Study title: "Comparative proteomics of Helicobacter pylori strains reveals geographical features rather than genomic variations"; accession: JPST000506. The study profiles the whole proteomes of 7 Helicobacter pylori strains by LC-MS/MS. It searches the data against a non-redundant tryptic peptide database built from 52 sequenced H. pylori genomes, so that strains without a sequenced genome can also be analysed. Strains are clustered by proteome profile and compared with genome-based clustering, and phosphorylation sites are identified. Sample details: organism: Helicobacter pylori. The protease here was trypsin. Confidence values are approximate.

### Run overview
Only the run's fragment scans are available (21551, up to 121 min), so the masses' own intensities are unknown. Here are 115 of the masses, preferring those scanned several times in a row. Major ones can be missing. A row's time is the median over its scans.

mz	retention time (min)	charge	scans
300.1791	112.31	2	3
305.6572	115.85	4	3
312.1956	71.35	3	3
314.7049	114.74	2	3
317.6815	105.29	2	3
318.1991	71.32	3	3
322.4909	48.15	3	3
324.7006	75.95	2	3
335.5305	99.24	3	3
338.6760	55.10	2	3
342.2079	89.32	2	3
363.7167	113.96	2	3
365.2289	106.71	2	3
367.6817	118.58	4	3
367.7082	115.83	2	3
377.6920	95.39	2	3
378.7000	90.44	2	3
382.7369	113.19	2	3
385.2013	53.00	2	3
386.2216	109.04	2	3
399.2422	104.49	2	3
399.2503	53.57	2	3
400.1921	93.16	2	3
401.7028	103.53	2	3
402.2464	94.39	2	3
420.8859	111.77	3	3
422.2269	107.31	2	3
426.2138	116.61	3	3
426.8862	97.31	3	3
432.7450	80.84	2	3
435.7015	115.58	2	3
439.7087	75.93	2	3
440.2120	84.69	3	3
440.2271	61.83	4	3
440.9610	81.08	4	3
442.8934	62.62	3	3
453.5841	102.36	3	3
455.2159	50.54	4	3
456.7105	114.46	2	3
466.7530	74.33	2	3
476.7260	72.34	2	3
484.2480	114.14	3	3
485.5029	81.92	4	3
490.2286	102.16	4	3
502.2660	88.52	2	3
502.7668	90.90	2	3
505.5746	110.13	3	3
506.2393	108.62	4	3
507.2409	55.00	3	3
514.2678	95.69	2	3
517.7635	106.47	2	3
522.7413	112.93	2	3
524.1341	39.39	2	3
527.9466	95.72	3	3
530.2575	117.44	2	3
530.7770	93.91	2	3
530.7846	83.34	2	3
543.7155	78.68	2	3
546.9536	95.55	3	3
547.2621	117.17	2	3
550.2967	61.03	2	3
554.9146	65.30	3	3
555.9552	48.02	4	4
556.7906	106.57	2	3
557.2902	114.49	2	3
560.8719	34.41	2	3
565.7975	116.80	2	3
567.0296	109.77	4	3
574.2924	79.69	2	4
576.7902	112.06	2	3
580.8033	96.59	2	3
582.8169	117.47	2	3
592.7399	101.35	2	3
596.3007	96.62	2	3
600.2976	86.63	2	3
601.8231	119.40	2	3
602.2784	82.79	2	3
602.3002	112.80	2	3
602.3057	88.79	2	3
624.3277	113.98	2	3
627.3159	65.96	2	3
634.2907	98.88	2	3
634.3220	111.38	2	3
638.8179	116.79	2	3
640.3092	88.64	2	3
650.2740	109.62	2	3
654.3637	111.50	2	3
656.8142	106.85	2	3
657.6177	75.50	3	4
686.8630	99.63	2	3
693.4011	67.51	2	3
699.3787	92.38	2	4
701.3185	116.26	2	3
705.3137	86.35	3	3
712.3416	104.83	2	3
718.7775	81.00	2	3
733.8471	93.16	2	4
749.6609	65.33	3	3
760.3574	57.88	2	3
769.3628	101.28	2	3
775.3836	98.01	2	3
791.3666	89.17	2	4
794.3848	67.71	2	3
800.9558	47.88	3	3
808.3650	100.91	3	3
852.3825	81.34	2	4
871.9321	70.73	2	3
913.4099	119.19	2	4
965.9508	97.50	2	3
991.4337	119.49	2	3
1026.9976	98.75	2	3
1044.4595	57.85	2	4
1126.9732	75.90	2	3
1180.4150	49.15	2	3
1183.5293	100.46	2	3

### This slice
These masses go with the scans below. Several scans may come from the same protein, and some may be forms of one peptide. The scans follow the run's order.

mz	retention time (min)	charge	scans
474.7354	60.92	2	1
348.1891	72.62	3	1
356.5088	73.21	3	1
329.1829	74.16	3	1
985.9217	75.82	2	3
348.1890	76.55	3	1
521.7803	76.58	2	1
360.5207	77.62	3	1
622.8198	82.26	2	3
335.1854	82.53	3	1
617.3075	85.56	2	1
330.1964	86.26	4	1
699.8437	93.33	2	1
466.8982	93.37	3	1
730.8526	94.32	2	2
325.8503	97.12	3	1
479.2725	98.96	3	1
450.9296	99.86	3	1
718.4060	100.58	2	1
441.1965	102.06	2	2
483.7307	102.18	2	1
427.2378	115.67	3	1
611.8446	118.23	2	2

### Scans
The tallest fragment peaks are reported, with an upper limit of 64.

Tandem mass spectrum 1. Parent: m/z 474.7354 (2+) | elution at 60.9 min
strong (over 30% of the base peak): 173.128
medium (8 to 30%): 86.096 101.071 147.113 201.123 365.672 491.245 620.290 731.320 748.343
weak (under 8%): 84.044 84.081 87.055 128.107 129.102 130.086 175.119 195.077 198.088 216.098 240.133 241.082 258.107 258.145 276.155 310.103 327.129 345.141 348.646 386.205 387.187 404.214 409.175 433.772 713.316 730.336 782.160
Best hit: SLQESQEK (high, 99%)
Fragment annotation: 173.128: a2 | 86.096: imm. L/I | 731.320: y6-NH3 | 101.071: imm. Q | 201.123: b2 | 491.245: y4 | 620.290: y5 | 365.672: y6-H2O^2+ | 748.343: y6 | 147.113: y1 | 84.044: imm. E-H2O | 276.155: y2 | 129.102: y1-H2O | 327.129: internal QES-H2O | 84.081: imm. K-NH3 | 216.098: internal SQ | 258.145: y2-H2O | 730.336: y6-H2O | 387.187: y3-NH3 | 345.141: internal QES | 258.107: internal QE | 130.086: y1-NH3 | 404.214: y3 | 198.088: internal SQ-H2O | 386.205: y3-H2O

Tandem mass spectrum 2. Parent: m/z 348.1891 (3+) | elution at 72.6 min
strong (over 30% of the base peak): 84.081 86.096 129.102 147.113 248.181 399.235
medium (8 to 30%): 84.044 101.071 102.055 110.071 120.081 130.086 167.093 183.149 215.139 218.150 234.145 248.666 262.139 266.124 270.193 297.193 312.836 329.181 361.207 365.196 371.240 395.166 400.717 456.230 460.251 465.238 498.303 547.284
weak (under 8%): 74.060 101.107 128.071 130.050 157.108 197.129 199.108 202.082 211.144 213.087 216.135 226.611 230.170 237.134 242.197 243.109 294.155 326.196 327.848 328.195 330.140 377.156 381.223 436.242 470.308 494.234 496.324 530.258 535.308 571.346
Best hit: LEAH(cam)VTTSK (fairly high, 90%)
Fragment annotation: 86.096: imm. L/I | 129.102: y1-H2O | 84.081: imm. K-NH3 | 147.113: y1 | 130.086: y1-NH3 | 102.055: imm. E | 365.196: y6^2+ | 84.044: imm. E-H2O | 400.717: y7^2+ | 110.071: imm. H | 395.166: internal EAH(cam) | 465.238: y8^2+ | 234.145: y2 | 215.139: a2 | 456.230: y8-H2O^2+ | 535.308: y5 | 74.060: y1^2+ | 377.156: internal EAH(cam)-H2O | 436.242: y4 | 494.234: internal EAH(cam)V | 216.135: y2-H2O | 101.107: imm. K

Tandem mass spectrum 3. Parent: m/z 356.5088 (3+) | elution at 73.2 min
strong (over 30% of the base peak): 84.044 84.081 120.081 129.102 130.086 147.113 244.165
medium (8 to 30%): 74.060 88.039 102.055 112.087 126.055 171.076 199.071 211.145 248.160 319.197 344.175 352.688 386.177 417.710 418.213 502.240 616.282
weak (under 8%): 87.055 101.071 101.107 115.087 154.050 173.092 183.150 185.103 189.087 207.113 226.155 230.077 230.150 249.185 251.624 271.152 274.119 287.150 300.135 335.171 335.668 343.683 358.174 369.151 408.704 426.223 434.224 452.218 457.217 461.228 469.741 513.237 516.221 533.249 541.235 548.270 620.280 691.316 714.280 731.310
Best hit: ESFRNDATK (high, 99%)
Fragment annotation: 120.081: imm. F | 147.113: y1 | 129.102: y1-H2O | 84.081: imm. K-NH3 | 84.044: imm. E-H2O | 130.086: y1-NH3 | 248.160: y2 | 502.240: b4-H2O | 319.197: y3 | 344.175: y6-NH3^2+ | 112.087: imm. R-NH3 | 352.688: y6^2+ | 102.055: a1 | 74.060: y1^2+ | 88.039: imm. D | 199.071: b2-H2O | 616.282: b5-H2O | 386.177: internal RND | 418.213: y7-NH3^2+ isotope | 417.710: y7-NH3^2+ | 426.223: y7^2+ | 87.055: imm. N | 230.150: y2-H2O | 731.310: b6-H2O | 533.249: internal FRND | 469.741: y8^2+ | 230.077: internal ND | 343.683: y6-H2O^2+ | 251.624: b4-H2O^2+ | 461.228: y8-NH3^2+ | 101.107: imm. K | 434.224: y4 | 457.217: internal RNDA | 173.092: internal AT | 271.152: internal RN | 548.270: y5 | 189.087: a2

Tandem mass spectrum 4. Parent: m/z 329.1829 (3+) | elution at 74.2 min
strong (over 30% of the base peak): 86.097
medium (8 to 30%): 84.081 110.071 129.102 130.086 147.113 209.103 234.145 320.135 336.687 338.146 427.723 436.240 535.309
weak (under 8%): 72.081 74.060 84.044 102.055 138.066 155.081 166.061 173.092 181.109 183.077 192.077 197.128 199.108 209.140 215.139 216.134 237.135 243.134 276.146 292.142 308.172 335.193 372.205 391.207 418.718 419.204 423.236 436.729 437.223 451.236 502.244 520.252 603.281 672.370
Compared with scan 2, the neutral mass is about 57.02 Da lighter. The peaks in common include scan 2's y1, y1^2+, y2, y4 and y5. Moved by the same mass, divided by the ion's charge: that scan's y6^2+ to 336.687, y7^2+ to 372.205, y8^2+ to 436.729.
Best hit: LEAHVTTSK (high, 99%)
Fragment annotation: 86.097: imm. L/I | 110.071: imm. H | 84.081: imm. K-NH3 | 336.687: y6^2+ | 129.102: y1-H2O | 147.113: y1 | 130.086: y1-NH3 | 320.135: internal EAH-H2O | 535.309: y5 | 436.240: y4 | 234.145: y2 | 209.103: internal AH | 427.723: y8-H2O^2+ | 338.146: internal EAH | 72.081: imm. V | 215.139: a2 | 237.135: internal HV | 102.055: imm. E | 372.205: y7^2+ | 216.134: y2-H2O | 335.193: y3 | 181.109: internal AH-CO | 84.044: imm. E-H2O | 209.140: internal HV-CO | 308.172: internal AHV | 672.370: y6 | 436.729: y8^2+ | 74.060: y1^2+ | 243.134: b2

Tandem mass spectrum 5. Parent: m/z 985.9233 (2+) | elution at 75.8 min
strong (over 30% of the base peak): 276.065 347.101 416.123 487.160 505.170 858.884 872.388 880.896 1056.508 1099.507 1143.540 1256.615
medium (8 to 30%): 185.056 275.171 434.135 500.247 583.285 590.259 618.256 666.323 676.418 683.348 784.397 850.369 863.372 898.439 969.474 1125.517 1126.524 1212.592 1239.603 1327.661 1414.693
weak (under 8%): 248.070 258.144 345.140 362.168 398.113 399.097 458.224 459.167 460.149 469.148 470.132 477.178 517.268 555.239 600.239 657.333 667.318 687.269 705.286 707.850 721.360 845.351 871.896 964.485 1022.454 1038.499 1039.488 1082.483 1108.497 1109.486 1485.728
Best hit: C(cam)DASAISSANMTMQNQKN (medium, 75%); C(cam)DASAISSANM(ox)MTPQNQK selected as M+1 (very low, 10%); anything else (very low, 15%)
More than one sequence is compatible with the scan.
Fragment annotation, taking the likeliest candidate: 347.101: b3 | 505.170: b5 | 487.160: b5-H2O | 276.065: b2 | 416.123: b4-H2O | 434.135: b4 | 618.256: b6 | 590.259: y10^2+ | 600.239: b6-H2O | 345.140: internal DASA | 1108.497: y9 | 705.286: b7 | 845.351: b9-H2O | 687.269: b7-H2O | 248.070: a2 | 477.178: a5

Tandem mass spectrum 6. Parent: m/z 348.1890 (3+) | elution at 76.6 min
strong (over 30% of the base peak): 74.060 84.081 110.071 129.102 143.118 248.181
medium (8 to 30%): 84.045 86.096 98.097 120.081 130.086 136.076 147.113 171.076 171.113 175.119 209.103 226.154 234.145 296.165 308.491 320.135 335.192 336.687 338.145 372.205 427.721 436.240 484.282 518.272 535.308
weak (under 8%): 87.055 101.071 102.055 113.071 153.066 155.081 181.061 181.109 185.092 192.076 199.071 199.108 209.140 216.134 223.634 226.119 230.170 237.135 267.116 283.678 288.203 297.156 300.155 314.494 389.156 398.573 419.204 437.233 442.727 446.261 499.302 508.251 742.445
The same precursor as scan 2, but 4 min later. A modification may sit on another residue here, which would move the fragments between the two sites. Shared peaks include that scan's y1, y1^2+, y2, y4 and y5.
Best hit: (cam)-LEAHVTTSK (fairly high, 85%); LE(cam)AHVTTSK (very low, 5%)
The fragments leave the site open.
Fragment annotation, taking the likeliest candidate: 143.118: a1 | 129.102: y1-H2O | 84.081: imm. K-NH3 | 74.060: y1^2+ | 110.071: imm. H | 86.096: imm. L/I | 147.113: y1 | 336.687: y6^2+ | 130.086: y1-NH3 | 372.205: y7^2+ | 436.240: y4 | 234.145: y2 | 535.308: y5 | 209.103: internal AH | 84.045: imm. E-H2O | 320.135: internal EAH-H2O | 171.113: b1 | 335.192: y3 | 427.721: y8-H2O^2+ | 338.145: internal EAH | 181.109: internal AH-CO | 237.135: internal HV | 102.055: imm. E | 216.134: y2-H2O | 508.251: b4 | 300.155: b2 | 209.140: internal HV-CO

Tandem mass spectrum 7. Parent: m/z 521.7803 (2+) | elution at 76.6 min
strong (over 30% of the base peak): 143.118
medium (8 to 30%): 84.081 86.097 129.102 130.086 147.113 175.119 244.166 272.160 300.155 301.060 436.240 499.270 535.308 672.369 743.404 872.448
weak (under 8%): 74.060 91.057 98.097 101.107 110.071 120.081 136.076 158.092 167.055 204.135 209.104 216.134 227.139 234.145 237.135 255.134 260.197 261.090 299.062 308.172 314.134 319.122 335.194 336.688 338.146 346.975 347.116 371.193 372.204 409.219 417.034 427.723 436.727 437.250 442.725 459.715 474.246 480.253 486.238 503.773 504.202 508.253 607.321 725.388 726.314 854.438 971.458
Same neutral mass as scan 2, in a different charge state, but 4 min later. A modification may sit on another residue here, which would move the fragments between the two sites. The peaks in common include scan 2's y1, y2, y4 and y5.
Best hit: (cam)-LEAHVTTSK (fairly high, 90%)
Fragment annotation: 143.118: a1 | 272.160: a2 | 743.404: y7 | 300.155: b2 | 129.102: y1-H2O | 147.113: y1 | 872.448: y8 | 436.240: y4 | 672.369: y6 | 84.081: imm. K-NH3 | 130.086: y1-NH3 | 535.308: y5 | 86.097: imm. L/I | 234.145: y2 | 508.253: b4 | 110.071: imm. H | 74.060: imm. T | 372.204: y7^2+ | 371.193: b3 | 308.172: internal AHV | 335.194: y3 | 209.104: internal AH | 409.219: internal AHVT | 854.438: y8-H2O | 607.321: b5 | 237.135: internal HV | 338.146: internal EAH | 216.134: y2-H2O | 427.723: y8-H2O^2+ | 436.727: y8^2+ | 336.688: y6^2+ | 725.388: y7-H2O | 480.253: a4 | 101.107: imm. K

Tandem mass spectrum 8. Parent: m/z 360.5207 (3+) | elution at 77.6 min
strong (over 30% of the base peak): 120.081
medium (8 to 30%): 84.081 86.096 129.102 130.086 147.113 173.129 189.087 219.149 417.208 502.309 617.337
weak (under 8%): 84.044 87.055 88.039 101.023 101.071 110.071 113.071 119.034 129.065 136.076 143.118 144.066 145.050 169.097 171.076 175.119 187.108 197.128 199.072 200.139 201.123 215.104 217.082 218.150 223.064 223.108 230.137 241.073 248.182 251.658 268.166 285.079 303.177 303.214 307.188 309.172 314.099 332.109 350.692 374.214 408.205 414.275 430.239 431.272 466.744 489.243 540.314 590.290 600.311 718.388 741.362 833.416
Best hit: FVDTDAQRK (high, 99%)
Fragment annotation: 120.081: imm. F | 219.149: a2 | 129.102: y1-H2O | 84.081: imm. K-NH3 | 617.337: y5 | 417.208: y7^2+ | 502.309: y4 | 189.087: internal DT-CO | 147.113: y1 | 130.086: y1-NH3 | 251.658: y4^2+ | 431.272: y3 | 199.072: internal DT-H2O | 217.082: internal DT | 88.039: imm. D | 215.104: internal VD | 309.172: y5^2+ | 718.388: y6 | 187.108: internal VD-CO | 466.744: y8^2+ | 833.416: y7 | 408.205: y7-H2O^2+ | 314.099: internal DTD-H2O | 84.044: imm. Q-NH3 | 101.071: imm. Q | 332.109: internal DTD | 600.311: y5-NH3 | 350.692: y6-H2O^2+ | 303.214: y2

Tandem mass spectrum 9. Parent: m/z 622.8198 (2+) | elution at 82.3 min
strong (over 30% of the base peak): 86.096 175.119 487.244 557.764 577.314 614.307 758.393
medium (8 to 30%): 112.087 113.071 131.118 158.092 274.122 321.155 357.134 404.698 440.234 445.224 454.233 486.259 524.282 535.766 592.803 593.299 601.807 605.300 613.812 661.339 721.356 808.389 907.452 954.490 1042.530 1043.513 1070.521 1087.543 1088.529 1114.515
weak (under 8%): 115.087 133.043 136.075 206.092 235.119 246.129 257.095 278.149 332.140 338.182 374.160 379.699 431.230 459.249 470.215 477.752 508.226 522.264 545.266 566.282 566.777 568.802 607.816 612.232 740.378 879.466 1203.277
Best hit: IC(cam)GRPHSVYR (high, 99%)
Fragment annotation: 758.393: y6 | 175.119: y1 | 614.307: prec-NH3^2+ | 86.096: imm. L/I | 487.244: b4 | 557.764: y9-NH3^2+ | 954.490: y8-NH3 | 1070.521: b9 | 274.122: b2 | 1042.530: a9 | 404.698: b7^2+ | 321.155: y2-NH3 | 1114.515: y9-NH3 | 613.812: prec-H2O^2+ | 454.233: b8^2+ | 486.259: y8^2+ | 907.452: b8 | 112.087: imm. R-NH3 | 445.224: b8-H2O^2+ | 158.092: y1-NH3 | 524.282: y4 | 535.766: b9^2+ | 721.356: b6 | 661.339: y5 | 808.389: b7 | 136.075: imm. Y | 879.466: a8 | 470.215: b4-NH3 | 338.182: y2 | 566.282: y9^2+ | 246.129: a2 | 459.249: a4 | 740.378: y6-H2O | 379.699: y6^2+ | 477.752: y8-NH3^2+ | 235.119: internal PH | 133.043: imm. C(cam) | 374.160: internal C(cam)GR

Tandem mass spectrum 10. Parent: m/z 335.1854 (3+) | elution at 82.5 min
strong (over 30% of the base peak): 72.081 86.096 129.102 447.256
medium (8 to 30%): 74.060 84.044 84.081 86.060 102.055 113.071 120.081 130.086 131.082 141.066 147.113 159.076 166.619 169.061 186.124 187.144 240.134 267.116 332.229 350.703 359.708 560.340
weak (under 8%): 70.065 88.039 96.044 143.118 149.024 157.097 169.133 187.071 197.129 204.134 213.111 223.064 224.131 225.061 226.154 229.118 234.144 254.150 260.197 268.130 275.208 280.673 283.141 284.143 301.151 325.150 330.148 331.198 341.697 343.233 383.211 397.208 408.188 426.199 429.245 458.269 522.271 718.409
Best hit: EGVGTIN(deam)GKK (high, 99%)
Fragment annotation: 72.081: imm. V | 129.102: y1-H2O | 86.096: imm. L/I | 447.256: y4 | 84.044: imm. E-H2O | 84.081: imm. K-NH3 | 147.113: y1 | 332.229: y3 | 560.340: y5 | 159.076: a2 | 169.061: b2-H2O | 350.703: y7-H2O^2+ | 102.055: a1 | 359.708: y7^2+ | 130.086: y1-NH3 | 186.124: internal GK | 74.060: y1^2+ | 166.619: y3^2+ | 718.409: y7 | 280.673: y5^2+ | 268.130: b3-H2O | 157.097: internal GV | 301.151: internal N(deam)GK | 331.198: y6^2+ | 426.199: b5-H2O | 229.118: internal IN(deam) | 429.245: y9-NH3^2+ | 275.208: y2 | 187.071: b2 | 224.131: y4^2+ | 325.150: b4-H2O

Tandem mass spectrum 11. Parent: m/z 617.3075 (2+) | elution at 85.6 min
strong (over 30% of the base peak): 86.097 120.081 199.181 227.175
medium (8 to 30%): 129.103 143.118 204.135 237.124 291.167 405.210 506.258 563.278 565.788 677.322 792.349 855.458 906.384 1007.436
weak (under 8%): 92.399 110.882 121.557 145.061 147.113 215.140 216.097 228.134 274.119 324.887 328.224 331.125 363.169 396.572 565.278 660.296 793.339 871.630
Best hit: unidentified

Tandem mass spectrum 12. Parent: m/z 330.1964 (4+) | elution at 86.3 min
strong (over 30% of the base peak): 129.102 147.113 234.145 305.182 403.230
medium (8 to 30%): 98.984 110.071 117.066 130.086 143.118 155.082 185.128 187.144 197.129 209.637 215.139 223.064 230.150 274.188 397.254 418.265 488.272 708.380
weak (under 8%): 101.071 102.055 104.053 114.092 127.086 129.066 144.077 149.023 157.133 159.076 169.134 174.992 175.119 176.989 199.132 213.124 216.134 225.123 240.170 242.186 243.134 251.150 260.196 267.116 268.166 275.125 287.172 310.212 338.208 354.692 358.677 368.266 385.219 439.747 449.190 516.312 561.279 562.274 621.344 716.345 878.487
Best hit: unknown

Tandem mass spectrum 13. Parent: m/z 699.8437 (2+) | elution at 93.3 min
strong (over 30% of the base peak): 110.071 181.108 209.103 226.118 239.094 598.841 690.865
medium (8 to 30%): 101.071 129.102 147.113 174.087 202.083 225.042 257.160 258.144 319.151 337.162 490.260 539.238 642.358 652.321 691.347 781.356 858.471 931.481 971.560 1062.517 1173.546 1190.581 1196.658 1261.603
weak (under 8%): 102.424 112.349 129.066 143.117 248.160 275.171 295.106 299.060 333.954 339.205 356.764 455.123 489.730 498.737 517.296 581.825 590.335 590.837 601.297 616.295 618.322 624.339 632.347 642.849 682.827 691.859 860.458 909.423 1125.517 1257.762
Best hit: HAQMALEQSQQK (high, 99%)
Fragment annotation: 110.071: imm. H | 209.103: b2 | 181.108: a2 | 319.151: b3-H2O | 129.102: y1-H2O | 490.260: y4 | 147.113: y1 | 652.321: b6 | 1190.581: y10 | 1062.517: y9 | 539.238: b5 | 1173.546: y10-NH3 | 258.144: y2-NH3 | 337.162: b3 | 257.160: y2-H2O | 931.481: y8 | 101.071: imm. Q | 781.356: b7 | 618.322: y5 | 275.171: y2 | 489.730: b9-H2O^2+ | 909.423: b8 | 601.297: y5-NH3 | 498.737: b9^2+

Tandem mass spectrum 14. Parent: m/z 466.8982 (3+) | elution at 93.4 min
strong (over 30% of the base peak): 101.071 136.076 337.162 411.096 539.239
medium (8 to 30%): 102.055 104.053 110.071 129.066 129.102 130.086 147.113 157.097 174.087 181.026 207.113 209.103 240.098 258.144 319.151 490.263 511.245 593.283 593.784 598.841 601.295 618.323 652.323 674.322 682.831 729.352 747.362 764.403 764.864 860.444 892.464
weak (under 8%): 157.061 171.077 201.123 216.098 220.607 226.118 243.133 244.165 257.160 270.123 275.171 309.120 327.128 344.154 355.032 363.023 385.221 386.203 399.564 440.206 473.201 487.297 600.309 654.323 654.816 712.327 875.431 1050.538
The same neutral mass as scan 13, at another charge and at about the same time. Shared peaks include scan 13's b2, b3, b5, b6, y1, y2, y4 and y5.
Best hit: HAQMALEQSQQK (high, 99%)
Fragment annotation: 539.239: b5 | 337.162: b3 | 101.071: imm. Q | 104.053: imm. M | 747.362: y6 | 102.055: imm. E | 490.263: y4 | 129.102: y1-H2O | 319.151: b3-H2O | 110.071: imm. H | 652.323: b6 | 209.103: b2 | 147.113: y1 | 601.295: y5-NH3 | 618.323: y5 | 729.352: y6-H2O | 258.144: y2-NH3 | 130.086: y1-NH3 | 511.245: a5 | 860.444: y7 | 275.171: y2 | 257.160: y2-H2O | 270.123: b5^2+ | 386.203: y3-NH3 | 600.309: y5-H2O | 473.201: internal EQSQ | 385.221: y3-H2O | 344.154: internal QSQ

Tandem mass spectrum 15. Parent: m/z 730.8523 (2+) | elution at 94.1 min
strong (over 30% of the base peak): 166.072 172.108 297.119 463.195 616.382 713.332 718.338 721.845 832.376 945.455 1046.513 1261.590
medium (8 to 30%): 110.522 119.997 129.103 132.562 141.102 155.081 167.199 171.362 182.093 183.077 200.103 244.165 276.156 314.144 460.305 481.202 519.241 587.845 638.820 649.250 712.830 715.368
Best hit: QANTTLNAQNEEK (high, 99%)
Fragment annotation: 945.455: y8 | 832.376: y7 | 721.845: prec-H2O^2+ | 172.108: a2 | 1261.590: y11 | 1046.513: y9 | 297.119: b3-NH3 | 718.338: y6 | 519.241: y4 | 182.093: b2-H2O | 200.103: b2 | 314.144: b3 | 129.103: y1-H2O | 183.077: b2-NH3 | 276.156: y2

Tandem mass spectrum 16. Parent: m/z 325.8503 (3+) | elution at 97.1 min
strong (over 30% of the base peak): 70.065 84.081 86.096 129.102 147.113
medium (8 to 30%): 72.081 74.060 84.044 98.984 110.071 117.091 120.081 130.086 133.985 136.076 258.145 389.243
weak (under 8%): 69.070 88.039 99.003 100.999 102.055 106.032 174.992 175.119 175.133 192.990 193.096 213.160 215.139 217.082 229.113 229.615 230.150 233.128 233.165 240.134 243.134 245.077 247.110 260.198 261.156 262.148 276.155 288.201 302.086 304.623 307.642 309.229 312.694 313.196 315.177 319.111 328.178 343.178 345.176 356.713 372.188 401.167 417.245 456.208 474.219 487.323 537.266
Best hit: TKDELLEK (fairly high, 90%)
Fragment annotation: 86.096: imm. L/I | 129.102: y1-H2O | 84.081: imm. K-NH3 | 147.113: y1 | 130.086: y1-NH3 | 258.145: y2-H2O | 84.044: imm. E-H2O | 74.060: y1^2+ | 389.243: y3 | 102.055: imm. E | 276.155: y2 | 88.039: imm. D | 230.150: b2 | 474.219: b4 | 345.176: b3 | 456.208: b4-H2O

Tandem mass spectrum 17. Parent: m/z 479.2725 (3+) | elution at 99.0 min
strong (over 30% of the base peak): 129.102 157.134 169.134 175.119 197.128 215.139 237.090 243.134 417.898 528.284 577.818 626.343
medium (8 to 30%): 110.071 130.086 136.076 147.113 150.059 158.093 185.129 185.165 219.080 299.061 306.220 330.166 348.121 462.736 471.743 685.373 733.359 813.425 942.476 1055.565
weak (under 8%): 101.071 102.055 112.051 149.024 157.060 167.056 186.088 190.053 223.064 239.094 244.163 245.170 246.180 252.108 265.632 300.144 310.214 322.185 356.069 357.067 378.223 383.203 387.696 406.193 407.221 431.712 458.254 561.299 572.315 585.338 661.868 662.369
Best hit: IAPVIEQTSH(cam)KR (low, 50%); IAPVIEQTSHK(cam)R (very low, 20%); anything else (very low, 30%)
The fragments leave the site open.
Fragment annotation, taking the likeliest candidate: 528.284: y8^2+ | 417.898: y10^3+ | 626.343: y10^2+ | 157.134: a2 | 577.818: y9^2+ | 175.119: y1 | 185.129: b2 | 942.476: y7 | 685.373: y5 | 471.743: y7^2+ | 158.093: y1-NH3 | 110.071: imm. H | 462.736: y7-H2O^2+ | 1055.565: y8 | 407.221: y6^2+ | 101.071: imm. Q | 310.214: internal PVI | 102.055: imm. E | 662.369: y11^2+ isotope | 661.868: y11^2+

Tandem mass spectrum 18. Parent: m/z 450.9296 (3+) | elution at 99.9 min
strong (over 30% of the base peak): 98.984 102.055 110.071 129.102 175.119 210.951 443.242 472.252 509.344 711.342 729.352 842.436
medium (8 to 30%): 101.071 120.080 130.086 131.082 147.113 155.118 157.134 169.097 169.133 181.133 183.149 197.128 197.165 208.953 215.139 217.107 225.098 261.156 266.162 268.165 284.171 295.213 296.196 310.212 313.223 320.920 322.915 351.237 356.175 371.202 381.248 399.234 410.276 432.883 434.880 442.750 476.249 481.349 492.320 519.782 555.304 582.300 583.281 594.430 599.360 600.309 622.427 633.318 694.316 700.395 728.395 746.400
Best hit: KIAPVIEQTSHK (high, 99%)
Fragment annotation: 129.102: y1-H2O | 509.344: b5 | 729.352: y6 | 102.055: imm. E | 110.071: imm. H | 711.342: y6-H2O | 472.252: y4 | 842.436: y7 | 492.320: b5-NH3 | 600.309: y5 | 147.113: y1 | 284.171: y2 | 583.281: y5-NH3 | 519.782: y9^2+ | 197.128: b4-NH3^2+ | 313.223: b3 | 371.202: y3 | 481.349: a5 | 410.276: b4 | 622.427: b6 | 356.175: y6-H2O^2+ | 582.300: y5-H2O | 266.162: y2-H2O | 101.071: imm. Q | 130.086: y1-NH3 | 169.097: internal AP | 381.248: internal IAPV | 268.165: internal APV | 296.196: b3-NH3 | 555.304: y10^2+ | 225.098: internal SH | 310.212: internal PVI | 594.430: a6 | 295.213: b3-H2O

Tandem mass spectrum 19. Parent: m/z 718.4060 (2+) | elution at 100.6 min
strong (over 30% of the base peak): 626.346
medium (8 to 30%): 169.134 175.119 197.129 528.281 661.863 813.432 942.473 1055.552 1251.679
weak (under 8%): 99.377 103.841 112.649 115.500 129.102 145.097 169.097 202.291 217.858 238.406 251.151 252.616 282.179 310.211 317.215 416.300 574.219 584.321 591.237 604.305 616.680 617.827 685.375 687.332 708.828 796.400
Best hit: IAPVIEQTSH(cam)KR (low, 50%); IAPVIEQTSHK(cam)R (very low, 25%); anything else (very low, 25%)
The fragments leave the site open.
Fragment annotation, taking the likeliest candidate: 626.346: y10^2+ | 942.473: y7 | 197.129: internal PV | 1055.552: y8 | 661.863: y11^2+ | 528.281: y8^2+ | 175.119: y1 | 813.432: y6 | 1251.679: y10 | 169.134: internal PV-CO | 310.211: internal PVI | 685.375: y5 | 617.827: y10-NH3^2+ | 282.179: b3 | 169.097: internal AP | 584.321: y4 | 796.400: y6-NH3

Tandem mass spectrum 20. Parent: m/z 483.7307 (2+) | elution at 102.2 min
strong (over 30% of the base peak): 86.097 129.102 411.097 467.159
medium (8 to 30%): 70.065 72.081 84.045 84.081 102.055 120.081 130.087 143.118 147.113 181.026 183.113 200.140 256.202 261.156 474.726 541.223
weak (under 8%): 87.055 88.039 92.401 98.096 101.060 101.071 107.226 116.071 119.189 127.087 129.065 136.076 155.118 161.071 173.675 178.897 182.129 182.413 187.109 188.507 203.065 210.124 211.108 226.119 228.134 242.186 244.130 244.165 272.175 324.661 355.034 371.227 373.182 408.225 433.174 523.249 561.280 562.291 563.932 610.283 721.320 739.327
Best hit: QVESDFNK (high, 99%)
Fragment annotation: 129.102: y1-H2O | 84.081: imm. K-NH3 | 102.055: imm. E | 147.113: y1 | 120.081: imm. F | 261.156: y2 | 541.223: b5-H2O | 72.081: imm. V | 474.726: prec-H2O^2+ | 84.045: imm. E-H2O | 130.087: y1-NH3 | 200.140: a2 | 610.283: y5 | 408.225: y3 | 210.124: b2-H2O | 101.071: a1 | 523.249: y4 | 211.108: b2-NH3 | 739.327: y6 | 721.320: y6-H2O | 87.055: imm. N | 228.134: b2 | 244.130: y2-NH3 | 88.039: imm. D

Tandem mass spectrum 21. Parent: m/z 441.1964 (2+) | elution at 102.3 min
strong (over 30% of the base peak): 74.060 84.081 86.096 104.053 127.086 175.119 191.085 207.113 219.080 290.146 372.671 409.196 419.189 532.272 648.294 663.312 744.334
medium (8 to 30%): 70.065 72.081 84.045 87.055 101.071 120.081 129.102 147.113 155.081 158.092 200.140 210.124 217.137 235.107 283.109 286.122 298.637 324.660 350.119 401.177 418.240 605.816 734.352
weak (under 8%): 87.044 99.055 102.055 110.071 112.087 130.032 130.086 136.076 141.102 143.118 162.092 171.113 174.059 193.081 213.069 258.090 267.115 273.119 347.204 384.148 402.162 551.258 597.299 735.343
Best hit: M(ox)AMIEDR (high, 99%)
Fragment annotation: 191.085: a2 | 175.119: y1 | 532.272: y4 | 86.096: imm. L/I | 663.312: y5 | 219.080: b2 | 419.189: y3 | 409.196: prec-CH4SO^2+ | 104.053: imm. M | 290.146: y2 | 350.119: b3 | 734.352: y6 | 84.045: imm. E-H2O | 286.122: b3-CH4SO | 155.081: b2-CH4SO | 158.092: y1-NH3 | 401.177: y3-H2O | 102.055: imm. E | 273.119: y2-NH3 | 112.087: imm. R-NH3 | 402.162: y3-NH3

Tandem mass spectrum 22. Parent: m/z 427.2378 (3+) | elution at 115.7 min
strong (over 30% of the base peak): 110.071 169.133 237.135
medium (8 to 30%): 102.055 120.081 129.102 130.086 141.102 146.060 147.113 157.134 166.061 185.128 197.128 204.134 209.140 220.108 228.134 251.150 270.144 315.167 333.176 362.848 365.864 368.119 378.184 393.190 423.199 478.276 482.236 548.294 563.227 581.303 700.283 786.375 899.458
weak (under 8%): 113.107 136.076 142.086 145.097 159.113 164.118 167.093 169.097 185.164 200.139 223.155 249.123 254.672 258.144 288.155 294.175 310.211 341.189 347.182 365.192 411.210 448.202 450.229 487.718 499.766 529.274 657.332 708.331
Best hit: IAPVIEQTSH(cam)K (medium, 75%); anything else (very low, 25%)
Fragment annotation: 110.071: imm. H | 129.102: y1-H2O | 157.134: a2 | 130.086: y1-NH3 | 899.458: y7 | 147.113: y1 | 185.128: b2 | 786.375: y6 | 365.864: y9^3+ | 548.294: y9^2+ | 102.055: imm. E | 450.229: y7^2+ | 529.274: y4 | 499.766: y8^2+ | 657.332: y5 | 310.211: internal PVI | 341.189: y2

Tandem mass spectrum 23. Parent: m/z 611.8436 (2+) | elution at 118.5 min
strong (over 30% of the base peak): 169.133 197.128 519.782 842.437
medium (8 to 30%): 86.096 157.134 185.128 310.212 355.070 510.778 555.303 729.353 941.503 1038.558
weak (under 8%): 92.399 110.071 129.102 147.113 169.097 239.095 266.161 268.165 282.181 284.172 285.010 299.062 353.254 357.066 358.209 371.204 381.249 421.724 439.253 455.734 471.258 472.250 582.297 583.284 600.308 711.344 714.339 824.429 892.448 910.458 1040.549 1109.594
Compared with scan 18, this peptide measures about 128.09 Da lighter. Recurring here: scan 18's y2, y3, y4, y5, y6, y7, y9^2+ and y10^2+. Shifted by that mass: that scan's b3 to 185.128 (b2 here), b4 to 282.181 (b3 here), b5 to 381.249 (b4 here).
Best hit: IAPVIEQTSHK (high, 99%)
Fragment annotation: 519.782: y9^2+ | 842.437: y7 | 169.133: internal PV-CO | 197.128: internal PV | 729.353: y6 | 1038.558: y9 | 86.096: imm. L/I | 157.134: a2 | 185.128: b2 | 941.503: y8 | 555.303: y10^2+ | 510.778: y9-H2O^2+ | 310.212: internal PVI | 600.308: y5 | 421.724: y7^2+ | 147.113: y1 | 472.250: y4 | 824.429: y7-H2O | 284.172: y2 | 371.204: y3 | 711.344: y6-H2O | 282.181: b3 | 110.071: imm. H | 381.249: b4 | 129.102: y1-H2O | 471.258: y8^2+ | 439.253: internal PVIE | 582.297: y5-H2O | 583.284: y5-NH3 | 268.165: internal APV | 169.097: internal AP | 1109.594: y10 | 266.161: y2-H2O | 353.254: a4

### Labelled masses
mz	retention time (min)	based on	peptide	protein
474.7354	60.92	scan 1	SLQESQEK	tig
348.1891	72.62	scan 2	LEAH(cam)VTTSK	hopQ
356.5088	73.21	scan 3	ESFRNDATK	tig
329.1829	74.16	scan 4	LEAHVTTSK	hopQ
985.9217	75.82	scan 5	C(cam)DASAISSANMTMQNQKN (uncertain)	hopQ, if the peptide is right
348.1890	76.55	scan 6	(cam)-LEAHVTTSK (site uncertain)	hopQ
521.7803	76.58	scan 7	(cam)-LEAHVTTSK	hopQ
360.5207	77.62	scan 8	FVDTDAQRK	a variant or close relative of tig
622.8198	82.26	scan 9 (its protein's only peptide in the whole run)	IC(cam)GRPHSVYR	rpsZ (rests on one peptide)
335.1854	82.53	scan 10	EGVGTIN(deam)GKK	Beta sliding clamp (A0AB37UY41)
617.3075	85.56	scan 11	no label	-
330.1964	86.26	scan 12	no label	-
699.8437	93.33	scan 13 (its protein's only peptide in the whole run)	HAQMALEQSQQK	Uncharacterized protein (A0AB73RHY1) (rests on one peptide)
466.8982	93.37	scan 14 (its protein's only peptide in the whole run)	HAQMALEQSQQK	Uncharacterized protein (A0AB73RHY1) (rests on one peptide)
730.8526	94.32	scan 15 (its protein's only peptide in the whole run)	QANTTLNAQNEEK	DUF904 domain-containing protein (A0A3N5C890) (rests on one peptide)
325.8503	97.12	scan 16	TKDELLEK	Efflux RND transporter permease subunit (A0A7K1P072)
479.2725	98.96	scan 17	IAPVIEQTSH(cam)KR (uncertain)	Beta sliding clamp (A0AB37UY41), if the peptide is right
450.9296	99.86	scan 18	KIAPVIEQTSHK	Beta sliding clamp (A0AB37UY41)
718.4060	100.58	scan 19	IAPVIEQTSH(cam)KR (uncertain)	Beta sliding clamp (A0AB37UY41), if the peptide is right
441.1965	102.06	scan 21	M(ox)AMIEDR	tig
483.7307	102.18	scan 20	QVESDFNK	hopQ
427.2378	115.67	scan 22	IAPVIEQTSH(cam)K (uncertain)	Beta sliding clamp (A0AB37UY41), if the peptide is right
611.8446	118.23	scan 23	IAPVIEQTSHK	Beta sliding clamp (A0AB37UY41)

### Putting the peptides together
- Scans 1, 3, 8 and 21: 4 peptides of Trigger factor (tig, P56420) or of its close relatives.
- Scans 2, 4, 6, 7 and 20: 2 peptides of HopQ (hopQ, Q3KRX0). These scans cover residues 212-220 and 362-369 of its 641 residues. Scan 5 may belong here too.
- Scans 10, 18 and 23: 3 peptides of Beta sliding clamp (EC547_06950, A0AB37UY41). These scans cover residues 65-74 and 140-151 of its 374 residues. Scans 17, 19 and 22 may belong here too.